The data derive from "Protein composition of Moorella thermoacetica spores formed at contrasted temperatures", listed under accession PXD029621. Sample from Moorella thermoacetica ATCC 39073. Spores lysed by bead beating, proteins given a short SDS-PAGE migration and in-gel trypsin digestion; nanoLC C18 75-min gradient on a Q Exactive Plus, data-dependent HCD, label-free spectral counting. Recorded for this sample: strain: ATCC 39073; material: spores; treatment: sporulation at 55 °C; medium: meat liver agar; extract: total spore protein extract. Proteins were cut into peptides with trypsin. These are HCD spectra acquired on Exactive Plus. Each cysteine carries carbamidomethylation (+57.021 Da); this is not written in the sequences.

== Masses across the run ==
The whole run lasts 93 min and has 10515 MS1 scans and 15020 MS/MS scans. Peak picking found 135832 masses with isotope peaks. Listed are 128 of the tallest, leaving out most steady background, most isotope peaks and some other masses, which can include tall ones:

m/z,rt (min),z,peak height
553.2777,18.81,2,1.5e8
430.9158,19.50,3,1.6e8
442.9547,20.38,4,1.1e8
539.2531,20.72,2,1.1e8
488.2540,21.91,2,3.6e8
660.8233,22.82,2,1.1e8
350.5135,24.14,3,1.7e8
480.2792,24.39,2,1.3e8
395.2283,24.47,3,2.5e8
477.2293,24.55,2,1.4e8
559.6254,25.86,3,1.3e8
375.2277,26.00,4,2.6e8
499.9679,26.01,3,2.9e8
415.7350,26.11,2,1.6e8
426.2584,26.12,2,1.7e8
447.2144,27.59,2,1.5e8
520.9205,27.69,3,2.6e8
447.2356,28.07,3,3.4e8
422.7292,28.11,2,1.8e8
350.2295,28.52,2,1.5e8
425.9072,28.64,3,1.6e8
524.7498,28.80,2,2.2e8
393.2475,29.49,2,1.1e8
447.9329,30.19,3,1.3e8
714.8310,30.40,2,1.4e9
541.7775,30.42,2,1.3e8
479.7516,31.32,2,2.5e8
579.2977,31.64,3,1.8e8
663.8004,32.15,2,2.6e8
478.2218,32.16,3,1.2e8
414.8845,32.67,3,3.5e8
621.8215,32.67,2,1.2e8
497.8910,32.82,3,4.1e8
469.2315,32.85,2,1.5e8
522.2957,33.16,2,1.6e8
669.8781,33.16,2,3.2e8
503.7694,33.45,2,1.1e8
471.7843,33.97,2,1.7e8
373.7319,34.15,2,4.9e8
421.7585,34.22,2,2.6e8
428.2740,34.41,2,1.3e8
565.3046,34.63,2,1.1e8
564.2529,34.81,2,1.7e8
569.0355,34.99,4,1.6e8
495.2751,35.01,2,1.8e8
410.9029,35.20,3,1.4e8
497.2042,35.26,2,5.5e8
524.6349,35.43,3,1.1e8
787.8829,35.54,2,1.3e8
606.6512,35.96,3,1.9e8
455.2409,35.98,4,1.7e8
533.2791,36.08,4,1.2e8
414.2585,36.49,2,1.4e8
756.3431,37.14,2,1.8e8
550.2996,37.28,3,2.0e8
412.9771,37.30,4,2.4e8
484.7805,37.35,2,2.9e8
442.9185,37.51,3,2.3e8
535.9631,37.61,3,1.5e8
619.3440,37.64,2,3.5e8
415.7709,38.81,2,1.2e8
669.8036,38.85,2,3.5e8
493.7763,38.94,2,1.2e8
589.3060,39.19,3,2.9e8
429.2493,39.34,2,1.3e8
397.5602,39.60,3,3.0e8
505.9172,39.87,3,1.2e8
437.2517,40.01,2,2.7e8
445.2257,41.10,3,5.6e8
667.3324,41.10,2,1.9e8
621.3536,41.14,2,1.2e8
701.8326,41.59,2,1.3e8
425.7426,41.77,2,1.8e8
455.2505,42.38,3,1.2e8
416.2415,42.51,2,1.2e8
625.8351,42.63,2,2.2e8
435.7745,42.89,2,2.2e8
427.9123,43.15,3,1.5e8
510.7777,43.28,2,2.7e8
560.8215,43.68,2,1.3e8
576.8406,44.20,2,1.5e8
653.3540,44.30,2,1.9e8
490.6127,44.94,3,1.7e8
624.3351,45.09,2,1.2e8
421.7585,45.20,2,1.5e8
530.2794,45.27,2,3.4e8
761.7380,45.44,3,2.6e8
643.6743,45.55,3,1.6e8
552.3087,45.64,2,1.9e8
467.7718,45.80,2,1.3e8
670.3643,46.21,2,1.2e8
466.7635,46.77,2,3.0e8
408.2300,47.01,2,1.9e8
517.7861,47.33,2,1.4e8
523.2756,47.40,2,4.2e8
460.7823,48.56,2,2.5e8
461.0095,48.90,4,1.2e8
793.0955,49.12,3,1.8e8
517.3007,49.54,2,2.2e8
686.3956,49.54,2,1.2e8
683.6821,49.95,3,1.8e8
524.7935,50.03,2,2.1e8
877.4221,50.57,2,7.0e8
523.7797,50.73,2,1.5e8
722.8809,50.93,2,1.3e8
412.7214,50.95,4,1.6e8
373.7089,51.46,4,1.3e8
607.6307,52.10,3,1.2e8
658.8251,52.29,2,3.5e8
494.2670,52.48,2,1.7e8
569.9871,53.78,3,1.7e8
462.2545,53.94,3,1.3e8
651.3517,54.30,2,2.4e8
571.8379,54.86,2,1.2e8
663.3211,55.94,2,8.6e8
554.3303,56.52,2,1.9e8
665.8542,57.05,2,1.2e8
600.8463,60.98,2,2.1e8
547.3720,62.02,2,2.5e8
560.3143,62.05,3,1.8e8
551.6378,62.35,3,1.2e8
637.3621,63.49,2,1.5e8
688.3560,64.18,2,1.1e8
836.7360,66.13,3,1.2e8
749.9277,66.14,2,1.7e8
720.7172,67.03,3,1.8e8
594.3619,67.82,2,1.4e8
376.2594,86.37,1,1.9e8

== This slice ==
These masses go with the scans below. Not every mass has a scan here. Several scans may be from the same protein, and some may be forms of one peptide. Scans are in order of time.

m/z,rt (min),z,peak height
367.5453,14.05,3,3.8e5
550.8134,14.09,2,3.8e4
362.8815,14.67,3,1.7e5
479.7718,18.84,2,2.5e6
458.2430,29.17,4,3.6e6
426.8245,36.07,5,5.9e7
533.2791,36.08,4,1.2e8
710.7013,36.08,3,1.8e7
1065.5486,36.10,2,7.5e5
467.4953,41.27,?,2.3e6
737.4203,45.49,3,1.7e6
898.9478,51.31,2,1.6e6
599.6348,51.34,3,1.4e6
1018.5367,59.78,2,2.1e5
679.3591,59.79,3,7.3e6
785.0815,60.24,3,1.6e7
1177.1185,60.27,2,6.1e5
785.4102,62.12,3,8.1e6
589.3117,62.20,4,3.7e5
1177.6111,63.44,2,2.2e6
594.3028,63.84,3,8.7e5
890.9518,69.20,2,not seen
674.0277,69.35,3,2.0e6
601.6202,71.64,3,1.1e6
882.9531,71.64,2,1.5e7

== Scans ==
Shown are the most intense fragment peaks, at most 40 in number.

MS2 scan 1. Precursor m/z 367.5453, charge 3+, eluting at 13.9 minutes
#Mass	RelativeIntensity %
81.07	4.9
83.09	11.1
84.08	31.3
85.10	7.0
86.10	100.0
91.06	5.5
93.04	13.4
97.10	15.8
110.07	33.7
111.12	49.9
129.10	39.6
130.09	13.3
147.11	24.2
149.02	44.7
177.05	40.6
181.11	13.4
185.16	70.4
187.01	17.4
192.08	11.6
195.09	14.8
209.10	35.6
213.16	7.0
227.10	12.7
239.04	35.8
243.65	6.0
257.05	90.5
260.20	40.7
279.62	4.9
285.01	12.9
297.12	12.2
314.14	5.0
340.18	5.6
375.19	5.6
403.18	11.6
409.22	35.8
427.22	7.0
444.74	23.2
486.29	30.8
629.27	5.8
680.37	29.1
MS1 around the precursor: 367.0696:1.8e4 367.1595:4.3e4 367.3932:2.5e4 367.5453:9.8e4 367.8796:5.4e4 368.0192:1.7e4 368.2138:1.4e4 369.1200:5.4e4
Labelled peaks: y1+ +K (147.11) | y2+ +L (260.20) | y4+ +PE (486.29) | y4++ (243.65) | y6+ +GH (680.37) | y7++ +H (409.22) | y8++ +A (444.74) | b2+ +VI (213.16) | y1-H2O+ (129.10) | y1-NH3+ (130.09) | a2+ (185.16) | internal AH-CO (181.11) | internal HG (195.09) | internal AH (209.10) | internal PE (227.10) | internal PEL (340.18) | internal AHGH (403.18) | imm. K-NH3 (84.08) | imm. L/I (86.10) | imm. H (110.07)
Plausible peptides: {"VIAHGHPELK": 0.99}
From: Oxalate oxidoreductase subunit beta (Moth_1591, Q2RI42)

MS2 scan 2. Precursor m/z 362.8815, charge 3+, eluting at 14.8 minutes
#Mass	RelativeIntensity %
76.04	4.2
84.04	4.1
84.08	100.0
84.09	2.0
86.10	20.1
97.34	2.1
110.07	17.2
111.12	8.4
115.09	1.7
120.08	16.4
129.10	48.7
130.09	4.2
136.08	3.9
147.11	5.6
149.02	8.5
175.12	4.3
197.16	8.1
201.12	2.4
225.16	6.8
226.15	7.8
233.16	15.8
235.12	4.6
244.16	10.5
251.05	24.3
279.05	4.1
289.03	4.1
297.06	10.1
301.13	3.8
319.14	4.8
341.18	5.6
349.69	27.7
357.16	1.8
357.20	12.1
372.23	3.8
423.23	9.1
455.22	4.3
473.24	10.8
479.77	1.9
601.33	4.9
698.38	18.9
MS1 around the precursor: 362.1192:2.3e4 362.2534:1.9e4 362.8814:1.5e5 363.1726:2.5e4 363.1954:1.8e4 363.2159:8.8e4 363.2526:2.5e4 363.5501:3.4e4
Labelled peaks: y1+ +K (147.11) | y2+ +P (244.16) | y4+ +DN (473.24) | y5+ +K (601.33) | y6+ +P (698.38) | y6++ (349.69) | y7++ +F (423.23) | y8++ +L (479.77) | y1-H2O+ (129.10) | y1-NH3+ (130.09) | y2-H2O+ (226.15) | y3-NH3+ (341.18) | y4-H2O+ (455.22) | b2-NH3+ (225.16) | b3-NH3+ (372.23) | p-NH3+++ (357.20) | imm. K-NH3 (84.08) | imm. L/I (86.10) | imm. F (120.08)
Plausible peptides: {"KLFPKDNPK": 0.99}
From: Oxalate oxidoreductase subunit beta (Moth_1591, Q2RI42)

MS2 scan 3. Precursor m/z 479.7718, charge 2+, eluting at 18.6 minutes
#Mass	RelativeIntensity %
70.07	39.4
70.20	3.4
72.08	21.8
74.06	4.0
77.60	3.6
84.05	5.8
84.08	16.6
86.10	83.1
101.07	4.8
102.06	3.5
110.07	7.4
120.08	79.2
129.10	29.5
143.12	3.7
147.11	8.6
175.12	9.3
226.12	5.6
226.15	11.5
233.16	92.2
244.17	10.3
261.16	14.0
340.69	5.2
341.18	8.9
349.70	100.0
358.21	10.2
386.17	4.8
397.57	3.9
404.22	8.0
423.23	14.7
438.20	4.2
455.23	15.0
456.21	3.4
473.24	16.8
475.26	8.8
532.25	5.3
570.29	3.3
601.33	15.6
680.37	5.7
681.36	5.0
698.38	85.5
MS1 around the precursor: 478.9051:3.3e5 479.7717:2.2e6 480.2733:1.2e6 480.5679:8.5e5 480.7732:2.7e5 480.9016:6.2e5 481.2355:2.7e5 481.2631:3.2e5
Against scan 2, the neutral mass is about 128.09 Da lighter. Shared peaks include scan 2's y1+, y2+, y4+, y6+, y6++ and y7++.
Labelled peaks: y1+ +K (147.11) | y2+ +P (244.17) | y4+ +DN (473.24) | y6+ +PK (698.38) | y6++ (349.70) | y7++ +F (423.23) | b2+ +LF (261.16) | b3+ +P (358.21) | b5+ +KD (601.33) | y1-H2O+ (129.10) | y2-H2O+ (226.15) | y3-NH3+ (341.18) | y4-H2O+ (455.23) | y6-H2O+ (680.37) | y6-NH3+ (681.36) | y6-H2O++ (340.69) | a2+ (233.16) | imm. P (70.07) | imm. K-NH3 (84.08) | imm. L/I (86.10) | imm. F (120.08)
Plausible peptides: {"LFPKDNPK": 0.99}
From: Oxalate oxidoreductase subunit beta (Moth_1591, Q2RI42)

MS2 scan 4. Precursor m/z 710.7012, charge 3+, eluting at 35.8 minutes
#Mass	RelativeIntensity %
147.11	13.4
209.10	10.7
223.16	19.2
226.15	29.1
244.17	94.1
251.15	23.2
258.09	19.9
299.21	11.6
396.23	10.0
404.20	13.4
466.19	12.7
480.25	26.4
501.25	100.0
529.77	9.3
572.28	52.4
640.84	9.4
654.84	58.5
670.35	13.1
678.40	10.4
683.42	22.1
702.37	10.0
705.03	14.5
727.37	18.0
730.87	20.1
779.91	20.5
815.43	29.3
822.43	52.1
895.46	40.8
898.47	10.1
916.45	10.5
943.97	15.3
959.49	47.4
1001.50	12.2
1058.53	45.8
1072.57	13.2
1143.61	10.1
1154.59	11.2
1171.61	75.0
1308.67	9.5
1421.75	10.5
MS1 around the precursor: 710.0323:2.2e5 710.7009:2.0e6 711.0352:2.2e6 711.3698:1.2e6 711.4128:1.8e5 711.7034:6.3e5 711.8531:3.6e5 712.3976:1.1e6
Labelled peaks: y1+ +K (147.11) | y2+ +P (244.17) | y3+ +C (404.20) | y4+ +P (501.25) | y5+ +A (572.28) | y7+ +IH (822.43) | y8+ +H (959.49) | y8++ (480.25) | y9+ +I (1072.57) | y12++ +PAY (702.37) | y13++ +G (730.87) | y16++ +NQE (916.45) | y18++ +GL (1001.50) | b3+ +KGL (299.21) | b6+ +NQE (670.35) | b7+ +G (727.37) | b9+ +PA (895.46) | b10+ +Y (1058.53) | b10++ (529.77) | b11+ +I (1171.61) | b12+ +H (1308.67) | b12++ (654.84) | b13+ +I (1421.75) | b14++ +H (779.91) | b15++ +A (815.43) | b17++ +PC (943.97) | y2-H2O+ (226.15) | b4-NH3+ (396.23) | b11-NH3+ (1154.59) | a11+ (1143.61) | p-NH3+++ (705.03) | internal HA (209.10) | internal IH-CO (223.16) | internal IH (251.15) | internal PC (258.09) | internal HAPC (466.19)
Plausible peptides: {"KGLNQEGPAYIHIHAPCPK": 0.99}
From: Oxalate oxidoreductase subunit beta (Moth_1591, Q2RI42)

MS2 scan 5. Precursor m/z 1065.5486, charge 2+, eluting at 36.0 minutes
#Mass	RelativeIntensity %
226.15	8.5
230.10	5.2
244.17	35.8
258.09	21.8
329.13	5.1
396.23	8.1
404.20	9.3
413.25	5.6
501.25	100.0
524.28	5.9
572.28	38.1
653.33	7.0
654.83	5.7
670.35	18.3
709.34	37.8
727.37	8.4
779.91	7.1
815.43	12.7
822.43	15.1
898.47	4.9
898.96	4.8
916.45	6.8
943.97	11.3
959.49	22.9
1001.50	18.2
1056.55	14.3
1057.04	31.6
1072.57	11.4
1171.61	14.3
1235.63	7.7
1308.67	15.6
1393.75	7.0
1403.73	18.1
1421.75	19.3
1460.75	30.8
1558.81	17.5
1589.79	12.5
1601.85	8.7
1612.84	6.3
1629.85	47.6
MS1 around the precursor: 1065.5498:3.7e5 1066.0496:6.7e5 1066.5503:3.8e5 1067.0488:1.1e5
The same neutral mass as scan 4, in a different charge state and at about the same time. The peaks in common include scan 4's y3+, y4+, y5+, y7+, y8+, y9+, y16++ and y18++.
Labelled peaks: y2+ +PK (244.17) | y3+ +C (404.20) | y4+ +P (501.25) | y5+ +A (572.28) | y6+ +H (709.34) | y7+ +I (822.43) | y8+ +H (959.49) | y9+ +I (1072.57) | y10+ +Y (1235.63) | y12+ +PA (1403.73) | y13+ +G (1460.75) | y14+ +E (1589.79) | y16++ +NQ (916.45) | y18++ +GL (1001.50) | b4+ (413.25) | b6+ +QE (670.35) | b7+ +G (727.37) | b11+ (1171.61) | b12+ +H (1308.67) | b12++ (654.83) | b13+ +I (1421.75) | b14+ +H (1558.81) | b14++ (779.91) | b15+ +A (1629.85) | b15++ (815.43) | b17++ +PC (943.97) | y2-H2O+ (226.15) | b4-NH3+ (396.23) | b5-NH3+ (524.28) | b6-NH3+ (653.33) | a13+ (1393.75) | a15+ (1601.85) | p-H2O++ (1056.55) | p-NH3++ (1057.04) | internal PC-CO (230.10) | internal PC (258.09) | internal APC (329.13)
Plausible peptides: {"KGLNQEGPAYIHIHAPCPK": 0.99}
From: Oxalate oxidoreductase subunit beta (Moth_1591, Q2RI42)

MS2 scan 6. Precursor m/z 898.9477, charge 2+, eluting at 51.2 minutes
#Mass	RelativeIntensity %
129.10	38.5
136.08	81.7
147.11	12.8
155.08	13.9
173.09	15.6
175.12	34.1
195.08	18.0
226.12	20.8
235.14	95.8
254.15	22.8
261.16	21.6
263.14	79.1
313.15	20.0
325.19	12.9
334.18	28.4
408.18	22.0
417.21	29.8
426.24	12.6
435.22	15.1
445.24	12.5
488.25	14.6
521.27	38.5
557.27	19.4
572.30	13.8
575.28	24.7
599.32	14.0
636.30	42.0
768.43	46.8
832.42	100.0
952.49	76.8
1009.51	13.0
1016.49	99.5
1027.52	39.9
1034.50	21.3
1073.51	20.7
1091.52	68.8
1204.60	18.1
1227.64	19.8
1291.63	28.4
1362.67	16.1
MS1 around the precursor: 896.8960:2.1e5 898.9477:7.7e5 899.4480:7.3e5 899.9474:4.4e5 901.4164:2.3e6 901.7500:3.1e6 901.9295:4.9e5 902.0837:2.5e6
Labelled peaks: y1+ +K (147.11) | y2+ +N (261.16) | y4+ +LM[Oxidation] (521.27) | y5+ +D (636.30) | y7+ +PV (832.42) | y8+ +W[Oxidation] (1034.50) | y9+ +G (1091.52) | y10+ +I (1204.60) | y11+ +S (1291.63) | y12+ +A (1362.67) | b2+ +YV (263.14) | b3+ +A (334.18) | b4+ +T (435.22) | y1-H2O+ (129.10) | y5-CH4SO+ (572.30) | y7-CH4SO+ (768.43) | y8-H2O+ (1016.49) | y9-CH4SO+ (1027.52) | y9-H2O+ (1073.51) | y11-CH4SO+ (1227.64) | b4-H2O+ (417.21) | b5-H2O+ (488.25) | b6-H2O+ (575.28) | a2+ (235.14) | internal AT-H2O (155.08) | internal AT (173.09) | imm. Y (136.08)
Plausible peptides: {"YVATASIGW[Oxidation]PVDLM[Oxidation]NK": 0.90}
From: Oxalate oxidoreductase subunit beta (Moth_1591, Q2RI42)

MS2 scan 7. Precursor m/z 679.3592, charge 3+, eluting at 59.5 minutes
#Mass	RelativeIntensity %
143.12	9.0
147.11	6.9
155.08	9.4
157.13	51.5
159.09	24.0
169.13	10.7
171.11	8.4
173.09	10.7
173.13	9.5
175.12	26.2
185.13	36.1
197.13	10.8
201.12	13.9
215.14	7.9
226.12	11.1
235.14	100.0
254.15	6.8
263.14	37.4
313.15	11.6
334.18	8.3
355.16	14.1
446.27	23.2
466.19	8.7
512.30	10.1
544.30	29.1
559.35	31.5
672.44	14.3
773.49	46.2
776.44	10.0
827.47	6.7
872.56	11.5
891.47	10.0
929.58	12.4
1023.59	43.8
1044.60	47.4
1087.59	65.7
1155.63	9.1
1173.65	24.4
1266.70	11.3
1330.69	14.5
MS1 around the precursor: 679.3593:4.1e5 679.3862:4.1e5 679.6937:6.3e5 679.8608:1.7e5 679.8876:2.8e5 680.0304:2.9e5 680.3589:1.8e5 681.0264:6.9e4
Relative to scan 6, this peptide measures about 239.17 Da heavier. Recurring here: scan 6's b2+ and b3+. Moved by the same mass: scan 6's y9+ to 1330.69 (y11+ here).
Labelled peaks: y1+ +R (175.12) | y6+ (776.44) | y7+ +D (891.47) | y9+ +PV (1087.59) | y9++ (544.30) | y11+ +GW (1330.69) | b2+ +YV (263.14) | b3+ +A (334.18) | y7-CH4SO+ (827.47) | y9-CH4SO+ (1023.59) | y9-CH4SO++ (512.30) | y11-CH4SO+ (1266.70) | a2+ (235.14) | imm. W (159.09)
Plausible peptides: {"YVATASIGWPVDLM[Oxidation]NKVR": 0.90}
From: Oxalate oxidoreductase subunit beta (Moth_1591, Q2RI42)

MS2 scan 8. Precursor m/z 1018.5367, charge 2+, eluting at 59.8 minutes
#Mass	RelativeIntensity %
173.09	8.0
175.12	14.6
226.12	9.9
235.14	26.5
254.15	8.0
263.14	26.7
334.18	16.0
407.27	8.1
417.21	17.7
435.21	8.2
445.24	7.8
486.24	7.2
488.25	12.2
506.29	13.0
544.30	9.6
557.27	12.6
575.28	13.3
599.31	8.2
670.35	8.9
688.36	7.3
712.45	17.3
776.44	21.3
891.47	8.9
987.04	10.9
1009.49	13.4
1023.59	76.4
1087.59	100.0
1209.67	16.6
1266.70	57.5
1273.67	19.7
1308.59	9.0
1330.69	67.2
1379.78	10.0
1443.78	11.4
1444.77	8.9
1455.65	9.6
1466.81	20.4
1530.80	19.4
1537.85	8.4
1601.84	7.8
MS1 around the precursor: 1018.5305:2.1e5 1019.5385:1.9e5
The same neutral mass as scan 7, in a different charge state and at about the same time. Recurring here: that scan's b2+, b3+, y1+, y6+, y7+, y9+, y9++ and y11+.
Labelled peaks: y1+ +R (175.12) | y6+ (776.44) | y7+ +D (891.47) | y9+ +PV (1087.59) | y9++ (544.30) | y10+ +W (1273.67) | y11+ +G (1330.69) | y12+ +I (1443.78) | y13+ +S (1530.80) | y14+ +A (1601.84) | b2+ +YV (263.14) | b3+ +A (334.18) | y6-CH4SO+ (712.45) | y9-CH4SO+ (1023.59) | y10-CH4SO+ (1209.67) | y11-CH4SO+ (1266.70) | y12-CH4SO+ (1379.78) | y13-CH4SO+ (1466.81) | y14-CH4SO+ (1537.85) | b4-H2O+ (417.21) | b5-H2O+ (488.25) | b6-H2O+ (575.28) | a2+ (235.14) | internal AT (173.09)
Plausible peptides: {"YVATASIGWPVDLM[Oxidation]NKVR": 0.99}
From: Oxalate oxidoreductase subunit beta (Moth_1591, Q2RI42)

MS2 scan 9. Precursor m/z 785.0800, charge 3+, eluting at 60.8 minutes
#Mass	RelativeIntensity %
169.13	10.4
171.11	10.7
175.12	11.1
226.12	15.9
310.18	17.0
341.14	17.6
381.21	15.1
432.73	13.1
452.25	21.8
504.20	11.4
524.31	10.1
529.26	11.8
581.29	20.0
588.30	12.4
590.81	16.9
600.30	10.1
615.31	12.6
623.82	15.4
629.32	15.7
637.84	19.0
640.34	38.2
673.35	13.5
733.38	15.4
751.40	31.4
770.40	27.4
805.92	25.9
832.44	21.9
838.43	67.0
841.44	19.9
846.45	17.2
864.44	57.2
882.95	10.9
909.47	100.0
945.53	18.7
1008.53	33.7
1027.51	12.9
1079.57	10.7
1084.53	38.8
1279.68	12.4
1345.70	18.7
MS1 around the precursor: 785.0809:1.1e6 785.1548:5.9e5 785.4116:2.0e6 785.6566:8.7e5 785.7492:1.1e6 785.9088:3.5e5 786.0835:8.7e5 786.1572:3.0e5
Labelled peaks: y2+ +YK (310.18) | y3+ +A (381.21) | y4+ +A (452.25) | y5+ +E (581.29) | y7+ +GI (751.40) | y8+ +S (838.43) | y9+ +A (909.47) | y10+ +V (1008.53) | y11+ +A (1079.57) | b7+ (832.44) | b8+ +I (945.53) | b12++ (637.84) | b13+ +A (1345.70) | b13++ (673.35) | y13-H2O++ (588.30) | b12-NH3++ (629.32) | a2+ (169.13) | internal AV (171.11) | internal PWIHAQ (733.38)
Plausible peptides: {"VPWIHAQITNGGAVASGIEAAYK": 0.99}
From: Oxalate oxidoreductase subunit beta (Moth_1591, Q2RI42)

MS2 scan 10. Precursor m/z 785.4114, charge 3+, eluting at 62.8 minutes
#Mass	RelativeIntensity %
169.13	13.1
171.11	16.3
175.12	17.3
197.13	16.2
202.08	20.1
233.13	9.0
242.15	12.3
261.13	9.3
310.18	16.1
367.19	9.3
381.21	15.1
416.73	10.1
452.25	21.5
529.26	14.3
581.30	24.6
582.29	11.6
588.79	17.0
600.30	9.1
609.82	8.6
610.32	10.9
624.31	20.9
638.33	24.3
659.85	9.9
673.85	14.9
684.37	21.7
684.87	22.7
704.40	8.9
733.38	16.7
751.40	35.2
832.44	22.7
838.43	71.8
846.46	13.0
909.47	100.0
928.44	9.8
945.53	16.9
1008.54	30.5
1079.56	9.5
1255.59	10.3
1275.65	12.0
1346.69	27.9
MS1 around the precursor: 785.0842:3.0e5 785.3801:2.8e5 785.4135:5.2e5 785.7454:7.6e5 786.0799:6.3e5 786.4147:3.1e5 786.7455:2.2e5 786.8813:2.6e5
Compared with scan 9, the neutral mass is about 0.99 Da heavier. The peaks in common include that scan's y2+, y3+, y4+, y5+, y7+, y8+, y9+ and y10+. Shifted by that mass, divided by the ion's charge: scan 9's b12++ to 638.33, b13+ to 1346.69, b13++ to 673.85.
Labelled peaks: y2+ +YK (310.18) | y3+ +A (381.21) | y4+ +A (452.25) | y5+ +E (581.30) | y7+ +GI (751.40) | y8+ +S (838.43) | y9+ +A (909.47) | y10+ +V (1008.54) | b2+ +VP (197.13) | b7+ (832.44) | b7++ (416.73) | b8+ +I (945.53) | b11++ +TN[Deamidated]G (609.82) | b12+ +G (1275.65) | b12++ (638.33) | b13+ +A (1346.69) | b13++ (673.85) | y7-H2O++ (367.19) | y13-NH3++ (588.79) | a2+ (169.13) | internal AV (171.11) | internal QI (242.15) | internal PWIHAQ (733.38) | b11++ isotope (610.32)
Plausible peptides: {"VPWIHAQITN[Deamidated]GGAVASGIEAAYK": 0.95}
From: Oxalate oxidoreductase subunit beta (Moth_1591, Q2RI42)

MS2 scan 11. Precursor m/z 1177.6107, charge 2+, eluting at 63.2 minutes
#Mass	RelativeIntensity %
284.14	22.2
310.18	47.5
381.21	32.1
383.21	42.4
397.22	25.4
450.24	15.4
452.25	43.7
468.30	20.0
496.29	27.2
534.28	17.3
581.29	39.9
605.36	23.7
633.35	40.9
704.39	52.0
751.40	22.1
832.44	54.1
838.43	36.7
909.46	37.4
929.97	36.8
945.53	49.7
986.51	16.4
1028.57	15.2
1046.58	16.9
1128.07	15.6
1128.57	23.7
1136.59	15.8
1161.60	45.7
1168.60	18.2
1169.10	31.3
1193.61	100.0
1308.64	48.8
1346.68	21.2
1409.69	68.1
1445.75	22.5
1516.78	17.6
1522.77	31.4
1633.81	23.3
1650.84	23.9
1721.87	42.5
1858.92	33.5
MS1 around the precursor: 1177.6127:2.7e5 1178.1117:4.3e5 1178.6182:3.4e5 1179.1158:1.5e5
Same neutral mass as scan 10, in a different charge state and at about the same time. The peaks in common include scan 10's b13+, y2+, y3+, y4+, y5+, y7+, y8+ and y9+.
Labelled peaks: y2+ +YK (310.18) | y3+ +A (381.21) | y4+ +A (452.25) | y5+ +E (581.29) | y7+ +GI (751.40) | y8+ +S (838.43) | y9+ +A (909.46) | y12+ +GAV (1136.59) | y13+ +G (1193.61) | y14+ +N[Deamidated] (1308.64) | y15+ +T (1409.69) | y16+ +I (1522.77) | y17+ +Q (1650.84) | y18+ +A (1721.87) | y19+ +H (1858.92) | y19++ (929.97) | y20++ +I (986.51) | y22++ +PW (1128.07) | b3+ +VPW (383.21) | b4+ +I (496.29) | b5+ +H (633.35) | b6+ +A (704.39) | b7+ +Q (832.44) | b8+ +I (945.53) | b9+ +T (1046.58) | b10+ +N[Deamidated] (1161.60) | b13+ +GGA (1346.68) | b14+ +V (1445.75) | b15+ +A (1516.78) | y17-NH3+ (1633.81) | b9-H2O+ (1028.57) | a4+ (468.30) | a5+ (605.36) | p-H2O++ (1168.60) | p-NH3++ (1169.10) | internal PW (284.14) | internal PWI (397.22) | internal IHAQ (450.24) | internal PWIH (534.28) | y22++ isotope (1128.57)
Plausible peptides: {"VPWIHAQITN[Deamidated]GGAVASGIEAAYK": 0.99}
From: Oxalate oxidoreductase subunit beta (Moth_1591, Q2RI42)

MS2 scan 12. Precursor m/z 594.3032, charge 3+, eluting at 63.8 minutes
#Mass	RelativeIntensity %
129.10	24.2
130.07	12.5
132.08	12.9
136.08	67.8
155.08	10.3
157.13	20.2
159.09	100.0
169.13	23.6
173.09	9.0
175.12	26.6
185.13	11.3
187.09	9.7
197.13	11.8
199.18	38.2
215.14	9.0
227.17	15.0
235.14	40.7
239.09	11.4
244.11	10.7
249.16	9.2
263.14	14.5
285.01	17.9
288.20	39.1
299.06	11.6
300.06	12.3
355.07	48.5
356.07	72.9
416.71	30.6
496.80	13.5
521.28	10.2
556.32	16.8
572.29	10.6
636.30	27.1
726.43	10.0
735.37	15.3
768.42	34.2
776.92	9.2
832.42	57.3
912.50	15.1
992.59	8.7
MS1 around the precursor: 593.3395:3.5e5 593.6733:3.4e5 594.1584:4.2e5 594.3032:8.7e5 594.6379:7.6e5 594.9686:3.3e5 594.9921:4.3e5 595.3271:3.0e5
Compared with scan 6, the neutral mass is about 15.99 Da lighter. The peaks in common include that scan's b2+, y4+, y5+ and y7+.
Labelled peaks: y4+ (521.28) | y5+ +D (636.30) | y6+ +V (735.37) | y7+ +P (832.42) | y7++ (416.71) | b2+ +YV (263.14) | y1-H2O+ (129.10) | y7-CH4SO+ (768.42) | a2+ (235.14) | imm. Y (136.08) | imm. W (159.09)
Plausible peptides: {"YVATASIGWPVDLM[Oxidation]NK": 0.90}
From: Oxalate oxidoreductase subunit beta (Moth_1591, Q2RI42)

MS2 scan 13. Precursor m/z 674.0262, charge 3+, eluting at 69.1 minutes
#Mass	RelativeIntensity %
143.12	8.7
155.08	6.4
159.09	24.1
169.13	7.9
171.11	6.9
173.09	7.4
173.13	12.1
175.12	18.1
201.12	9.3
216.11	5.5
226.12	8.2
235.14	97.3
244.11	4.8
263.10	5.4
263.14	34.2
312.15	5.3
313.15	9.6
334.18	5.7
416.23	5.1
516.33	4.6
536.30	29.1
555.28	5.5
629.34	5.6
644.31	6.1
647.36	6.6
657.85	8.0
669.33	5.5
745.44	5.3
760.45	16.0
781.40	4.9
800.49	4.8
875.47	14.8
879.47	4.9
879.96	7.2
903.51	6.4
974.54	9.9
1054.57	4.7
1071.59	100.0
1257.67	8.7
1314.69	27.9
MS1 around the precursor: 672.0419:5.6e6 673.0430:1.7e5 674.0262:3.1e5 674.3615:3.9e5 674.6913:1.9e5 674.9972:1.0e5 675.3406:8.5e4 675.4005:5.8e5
Against scan 7, this peptide measures about 16.00 Da lighter. The peaks in common include scan 7's b2+, b3+ and y1+. Moved by the same mass, divided by the ion's charge: that scan's y6+ to 760.45, y7+ to 875.47, y9+ to 1071.59, y9++ to 536.30, y11+ to 1314.69.
Labelled peaks: y1+ +R (175.12) | y5+ (647.36) | y6+ +L (760.45) | y7+ +D (875.47) | y8+ +V (974.54) | y9+ +P (1071.59) | y9++ (536.30) | y10+ +W (1257.67) | y10++ (629.34) | y11+ +G (1314.69) | y11++ (657.85) | y16++ (879.47) | b2+ +YV (263.14) | b3+ +A (334.18) | y9-NH3+ (1054.57) | a2+ (235.14) | internal VA-CO (143.12) | internal AT-H2O (155.08) | internal VA (171.11) | internal AT (173.09) | internal SI-CO (173.13) | internal SI (201.12) | internal GW-CO (216.11) | internal GW (244.11) | internal PVD (312.15) | imm. W (159.09) | y16++ isotope (879.96)
Plausible peptides: {"YVATASIGWPVDLMNKVR": 0.99}
From: Oxalate oxidoreductase subunit beta (Moth_1591, Q2RI42)

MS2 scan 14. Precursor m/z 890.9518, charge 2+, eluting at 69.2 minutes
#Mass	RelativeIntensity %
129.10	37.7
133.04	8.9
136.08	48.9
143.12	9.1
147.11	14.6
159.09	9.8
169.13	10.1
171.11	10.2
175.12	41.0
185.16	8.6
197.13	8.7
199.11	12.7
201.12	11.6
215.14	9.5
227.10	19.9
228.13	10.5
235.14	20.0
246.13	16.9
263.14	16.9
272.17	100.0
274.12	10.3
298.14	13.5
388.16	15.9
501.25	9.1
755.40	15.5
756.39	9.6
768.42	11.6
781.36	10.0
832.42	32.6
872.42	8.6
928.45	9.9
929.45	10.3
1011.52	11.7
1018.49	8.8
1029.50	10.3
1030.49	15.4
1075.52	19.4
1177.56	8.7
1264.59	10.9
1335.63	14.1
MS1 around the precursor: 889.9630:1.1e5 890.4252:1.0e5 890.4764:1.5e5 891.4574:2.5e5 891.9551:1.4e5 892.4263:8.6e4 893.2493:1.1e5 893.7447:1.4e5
Compared with scan 6, this peptide measures about 15.99 Da lighter. The peaks in common include that scan's b2+, y1+ and y7+. Shifted by that mass: that scan's y8+ to 1018.49, y9+ to 1075.52.
Labelled peaks: y1+ +K (147.11) | y7+ (832.42) | y8+ +W (1018.49) | y9+ +G (1075.52) | b2+ +YV (263.14) | y1-H2O+ (129.10) | y7-CH4SO+ (768.42) | y9-CH4SO+ (1011.52) | a2+ (235.14) | imm. Y (136.08) | imm. W (159.09)
Plausible peptides: {"YVATASIGWPVDLM[Oxidation]NK": 0.90}
From: Oxalate oxidoreductase subunit beta (Moth_1591, Q2RI42)

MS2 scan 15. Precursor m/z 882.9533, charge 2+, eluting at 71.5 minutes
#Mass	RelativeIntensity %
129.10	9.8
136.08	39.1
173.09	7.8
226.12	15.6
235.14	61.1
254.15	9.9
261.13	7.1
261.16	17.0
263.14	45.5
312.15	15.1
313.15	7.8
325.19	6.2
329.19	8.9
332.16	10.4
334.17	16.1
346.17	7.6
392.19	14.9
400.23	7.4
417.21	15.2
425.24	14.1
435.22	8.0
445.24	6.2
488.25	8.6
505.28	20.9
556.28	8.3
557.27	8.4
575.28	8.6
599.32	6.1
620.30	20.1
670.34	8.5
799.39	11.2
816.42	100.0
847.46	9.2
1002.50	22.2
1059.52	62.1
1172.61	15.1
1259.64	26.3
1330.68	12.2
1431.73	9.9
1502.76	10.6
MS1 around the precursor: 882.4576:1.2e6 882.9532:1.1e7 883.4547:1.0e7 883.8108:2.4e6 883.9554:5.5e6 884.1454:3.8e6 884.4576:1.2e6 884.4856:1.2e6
Relative to scan 12, this peptide measures about 16.00 Da lighter. Recurring here: scan 12's b2+. Moved by the same mass: that scan's y4+ to 505.28, y5+ to 620.30, y7+ to 816.42.
Labelled peaks: y2+ +NK (261.16) | y3+ +M (392.19) | y4+ +L (505.28) | y5+ +D (620.30) | y7+ +PV (816.42) | y8+ +W (1002.50) | y9+ +G (1059.52) | y10+ +I (1172.61) | y11+ +S (1259.64) | y12+ +A (1330.68) | y13+ +T (1431.73) | y14+ +A (1502.76) | b2+ +YV (263.14) | b3+ +A (334.17) | b4+ +T (435.22) | y1-H2O+ (129.10) | y7-NH3+ (799.39) | b4-H2O+ (417.21) | b5-H2O+ (488.25) | b6-H2O+ (575.28) | a2+ (235.14) | internal AT (173.09) | internal PVD (312.15) | internal PVDL (425.24) | internal PVDLM (556.28) | imm. Y (136.08)
Plausible peptides: {"YVATASIGWPVDLMNK": 0.99}
From: Oxalate oxidoreductase subunit beta (Moth_1591, Q2RI42)

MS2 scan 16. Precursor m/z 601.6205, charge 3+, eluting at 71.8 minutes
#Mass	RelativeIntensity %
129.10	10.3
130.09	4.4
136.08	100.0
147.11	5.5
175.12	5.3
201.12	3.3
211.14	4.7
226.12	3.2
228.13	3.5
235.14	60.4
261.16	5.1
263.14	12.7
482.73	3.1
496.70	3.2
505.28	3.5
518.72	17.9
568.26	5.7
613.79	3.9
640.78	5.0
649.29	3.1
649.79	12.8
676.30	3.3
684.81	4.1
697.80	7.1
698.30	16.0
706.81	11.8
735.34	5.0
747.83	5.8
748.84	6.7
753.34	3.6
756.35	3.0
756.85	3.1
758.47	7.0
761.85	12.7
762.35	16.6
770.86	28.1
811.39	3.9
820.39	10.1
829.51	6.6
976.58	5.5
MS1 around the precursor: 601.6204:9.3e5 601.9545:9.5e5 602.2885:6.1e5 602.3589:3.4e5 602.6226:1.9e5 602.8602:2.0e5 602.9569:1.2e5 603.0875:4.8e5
Compared with scan 15, the neutral mass is about 37.95 Da heavier. Recurring here: that scan's b2+, y2+ and y4+.
Labelled peaks: y1+ +K (147.11) | y2+ +N (261.16) | y4+ +LM (505.28) | y11++ (649.29) | y12++ +A (684.81) | y13++ +T (735.34) | y14++ +A (770.86) | y15++ +V (820.39) | b2+ +YV (263.14) | y1-H2O+ (129.10) | y1-NH3+ (130.09) | y11-NH3++ (640.78) | y12-NH3++ (676.30) | y14-H2O++ (761.85) | y14-NH3++ (762.35) | y15-H2O++ (811.39) | a2+ (235.14) | internal SI (201.12) | imm. Y (136.08)
Plausible peptides: {"YVATASIGWPVDLMNK with a calcium ion in place of two protons (+37.947 Da); the site is not settled": 0.90}
From: Oxalate oxidoreductase subunit beta (Moth_1591, Q2RI42)

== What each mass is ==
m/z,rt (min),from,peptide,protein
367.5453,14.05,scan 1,VIAHGHPELK,Moth_1591
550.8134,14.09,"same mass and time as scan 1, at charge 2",VIAHGHPELK,Moth_1591
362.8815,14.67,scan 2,KLFPKDNPK,Moth_1591
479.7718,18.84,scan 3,LFPKDNPK,Moth_1591
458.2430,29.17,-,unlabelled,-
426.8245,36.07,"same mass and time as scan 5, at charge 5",KGLNQEGPAYIHIHAPCPK,Moth_1591
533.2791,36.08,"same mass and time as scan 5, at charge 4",KGLNQEGPAYIHIHAPCPK,Moth_1591
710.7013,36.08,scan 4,KGLNQEGPAYIHIHAPCPK,Moth_1591
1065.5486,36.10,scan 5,KGLNQEGPAYIHIHAPCPK,Moth_1591
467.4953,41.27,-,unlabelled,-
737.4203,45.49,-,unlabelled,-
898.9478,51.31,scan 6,YVATASIGW[Oxidation]PVDLM[Oxidation]NK,Moth_1591
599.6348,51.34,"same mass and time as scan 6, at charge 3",YVATASIGW[Oxidation]PVDLM[Oxidation]NK,Moth_1591
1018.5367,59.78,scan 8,YVATASIGWPVDLM[Oxidation]NKVR,Moth_1591
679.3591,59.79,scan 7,YVATASIGWPVDLM[Oxidation]NKVR,Moth_1591
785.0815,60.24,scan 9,VPWIHAQITNGGAVASGIEAAYK,Moth_1591
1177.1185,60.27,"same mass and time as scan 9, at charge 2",VPWIHAQITNGGAVASGIEAAYK,Moth_1591
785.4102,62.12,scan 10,VPWIHAQITN[Deamidated]GGAVASGIEAAYK,Moth_1591
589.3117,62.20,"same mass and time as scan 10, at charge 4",VPWIHAQITN[Deamidated]GGAVASGIEAAYK,Moth_1591
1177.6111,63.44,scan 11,VPWIHAQITN[Deamidated]GGAVASGIEAAYK,Moth_1591
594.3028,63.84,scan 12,YVATASIGWPVDLM[Oxidation]NK,Moth_1591
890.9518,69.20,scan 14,YVATASIGWPVDLM[Oxidation]NK,Moth_1591
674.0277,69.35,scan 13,YVATASIGWPVDLMNKVR,Moth_1591
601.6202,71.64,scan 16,"YVATASIGWPVDLMNK plus a calcium ion in place of two protons (+37.947 Da), site not determined",Moth_1591
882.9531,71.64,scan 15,YVATASIGWPVDLMNK,Moth_1591

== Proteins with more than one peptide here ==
- Scans 1, 2, 3, 4, 5, 6, 7, 8, 9, 10, 11, 12, 13, 14, 15 and 16: 7 peptides of Oxalate oxidoreductase subunit beta (Moth_1591, Q2RI42). These scans cover residues 67-89 and 172-227 of its 314 residues.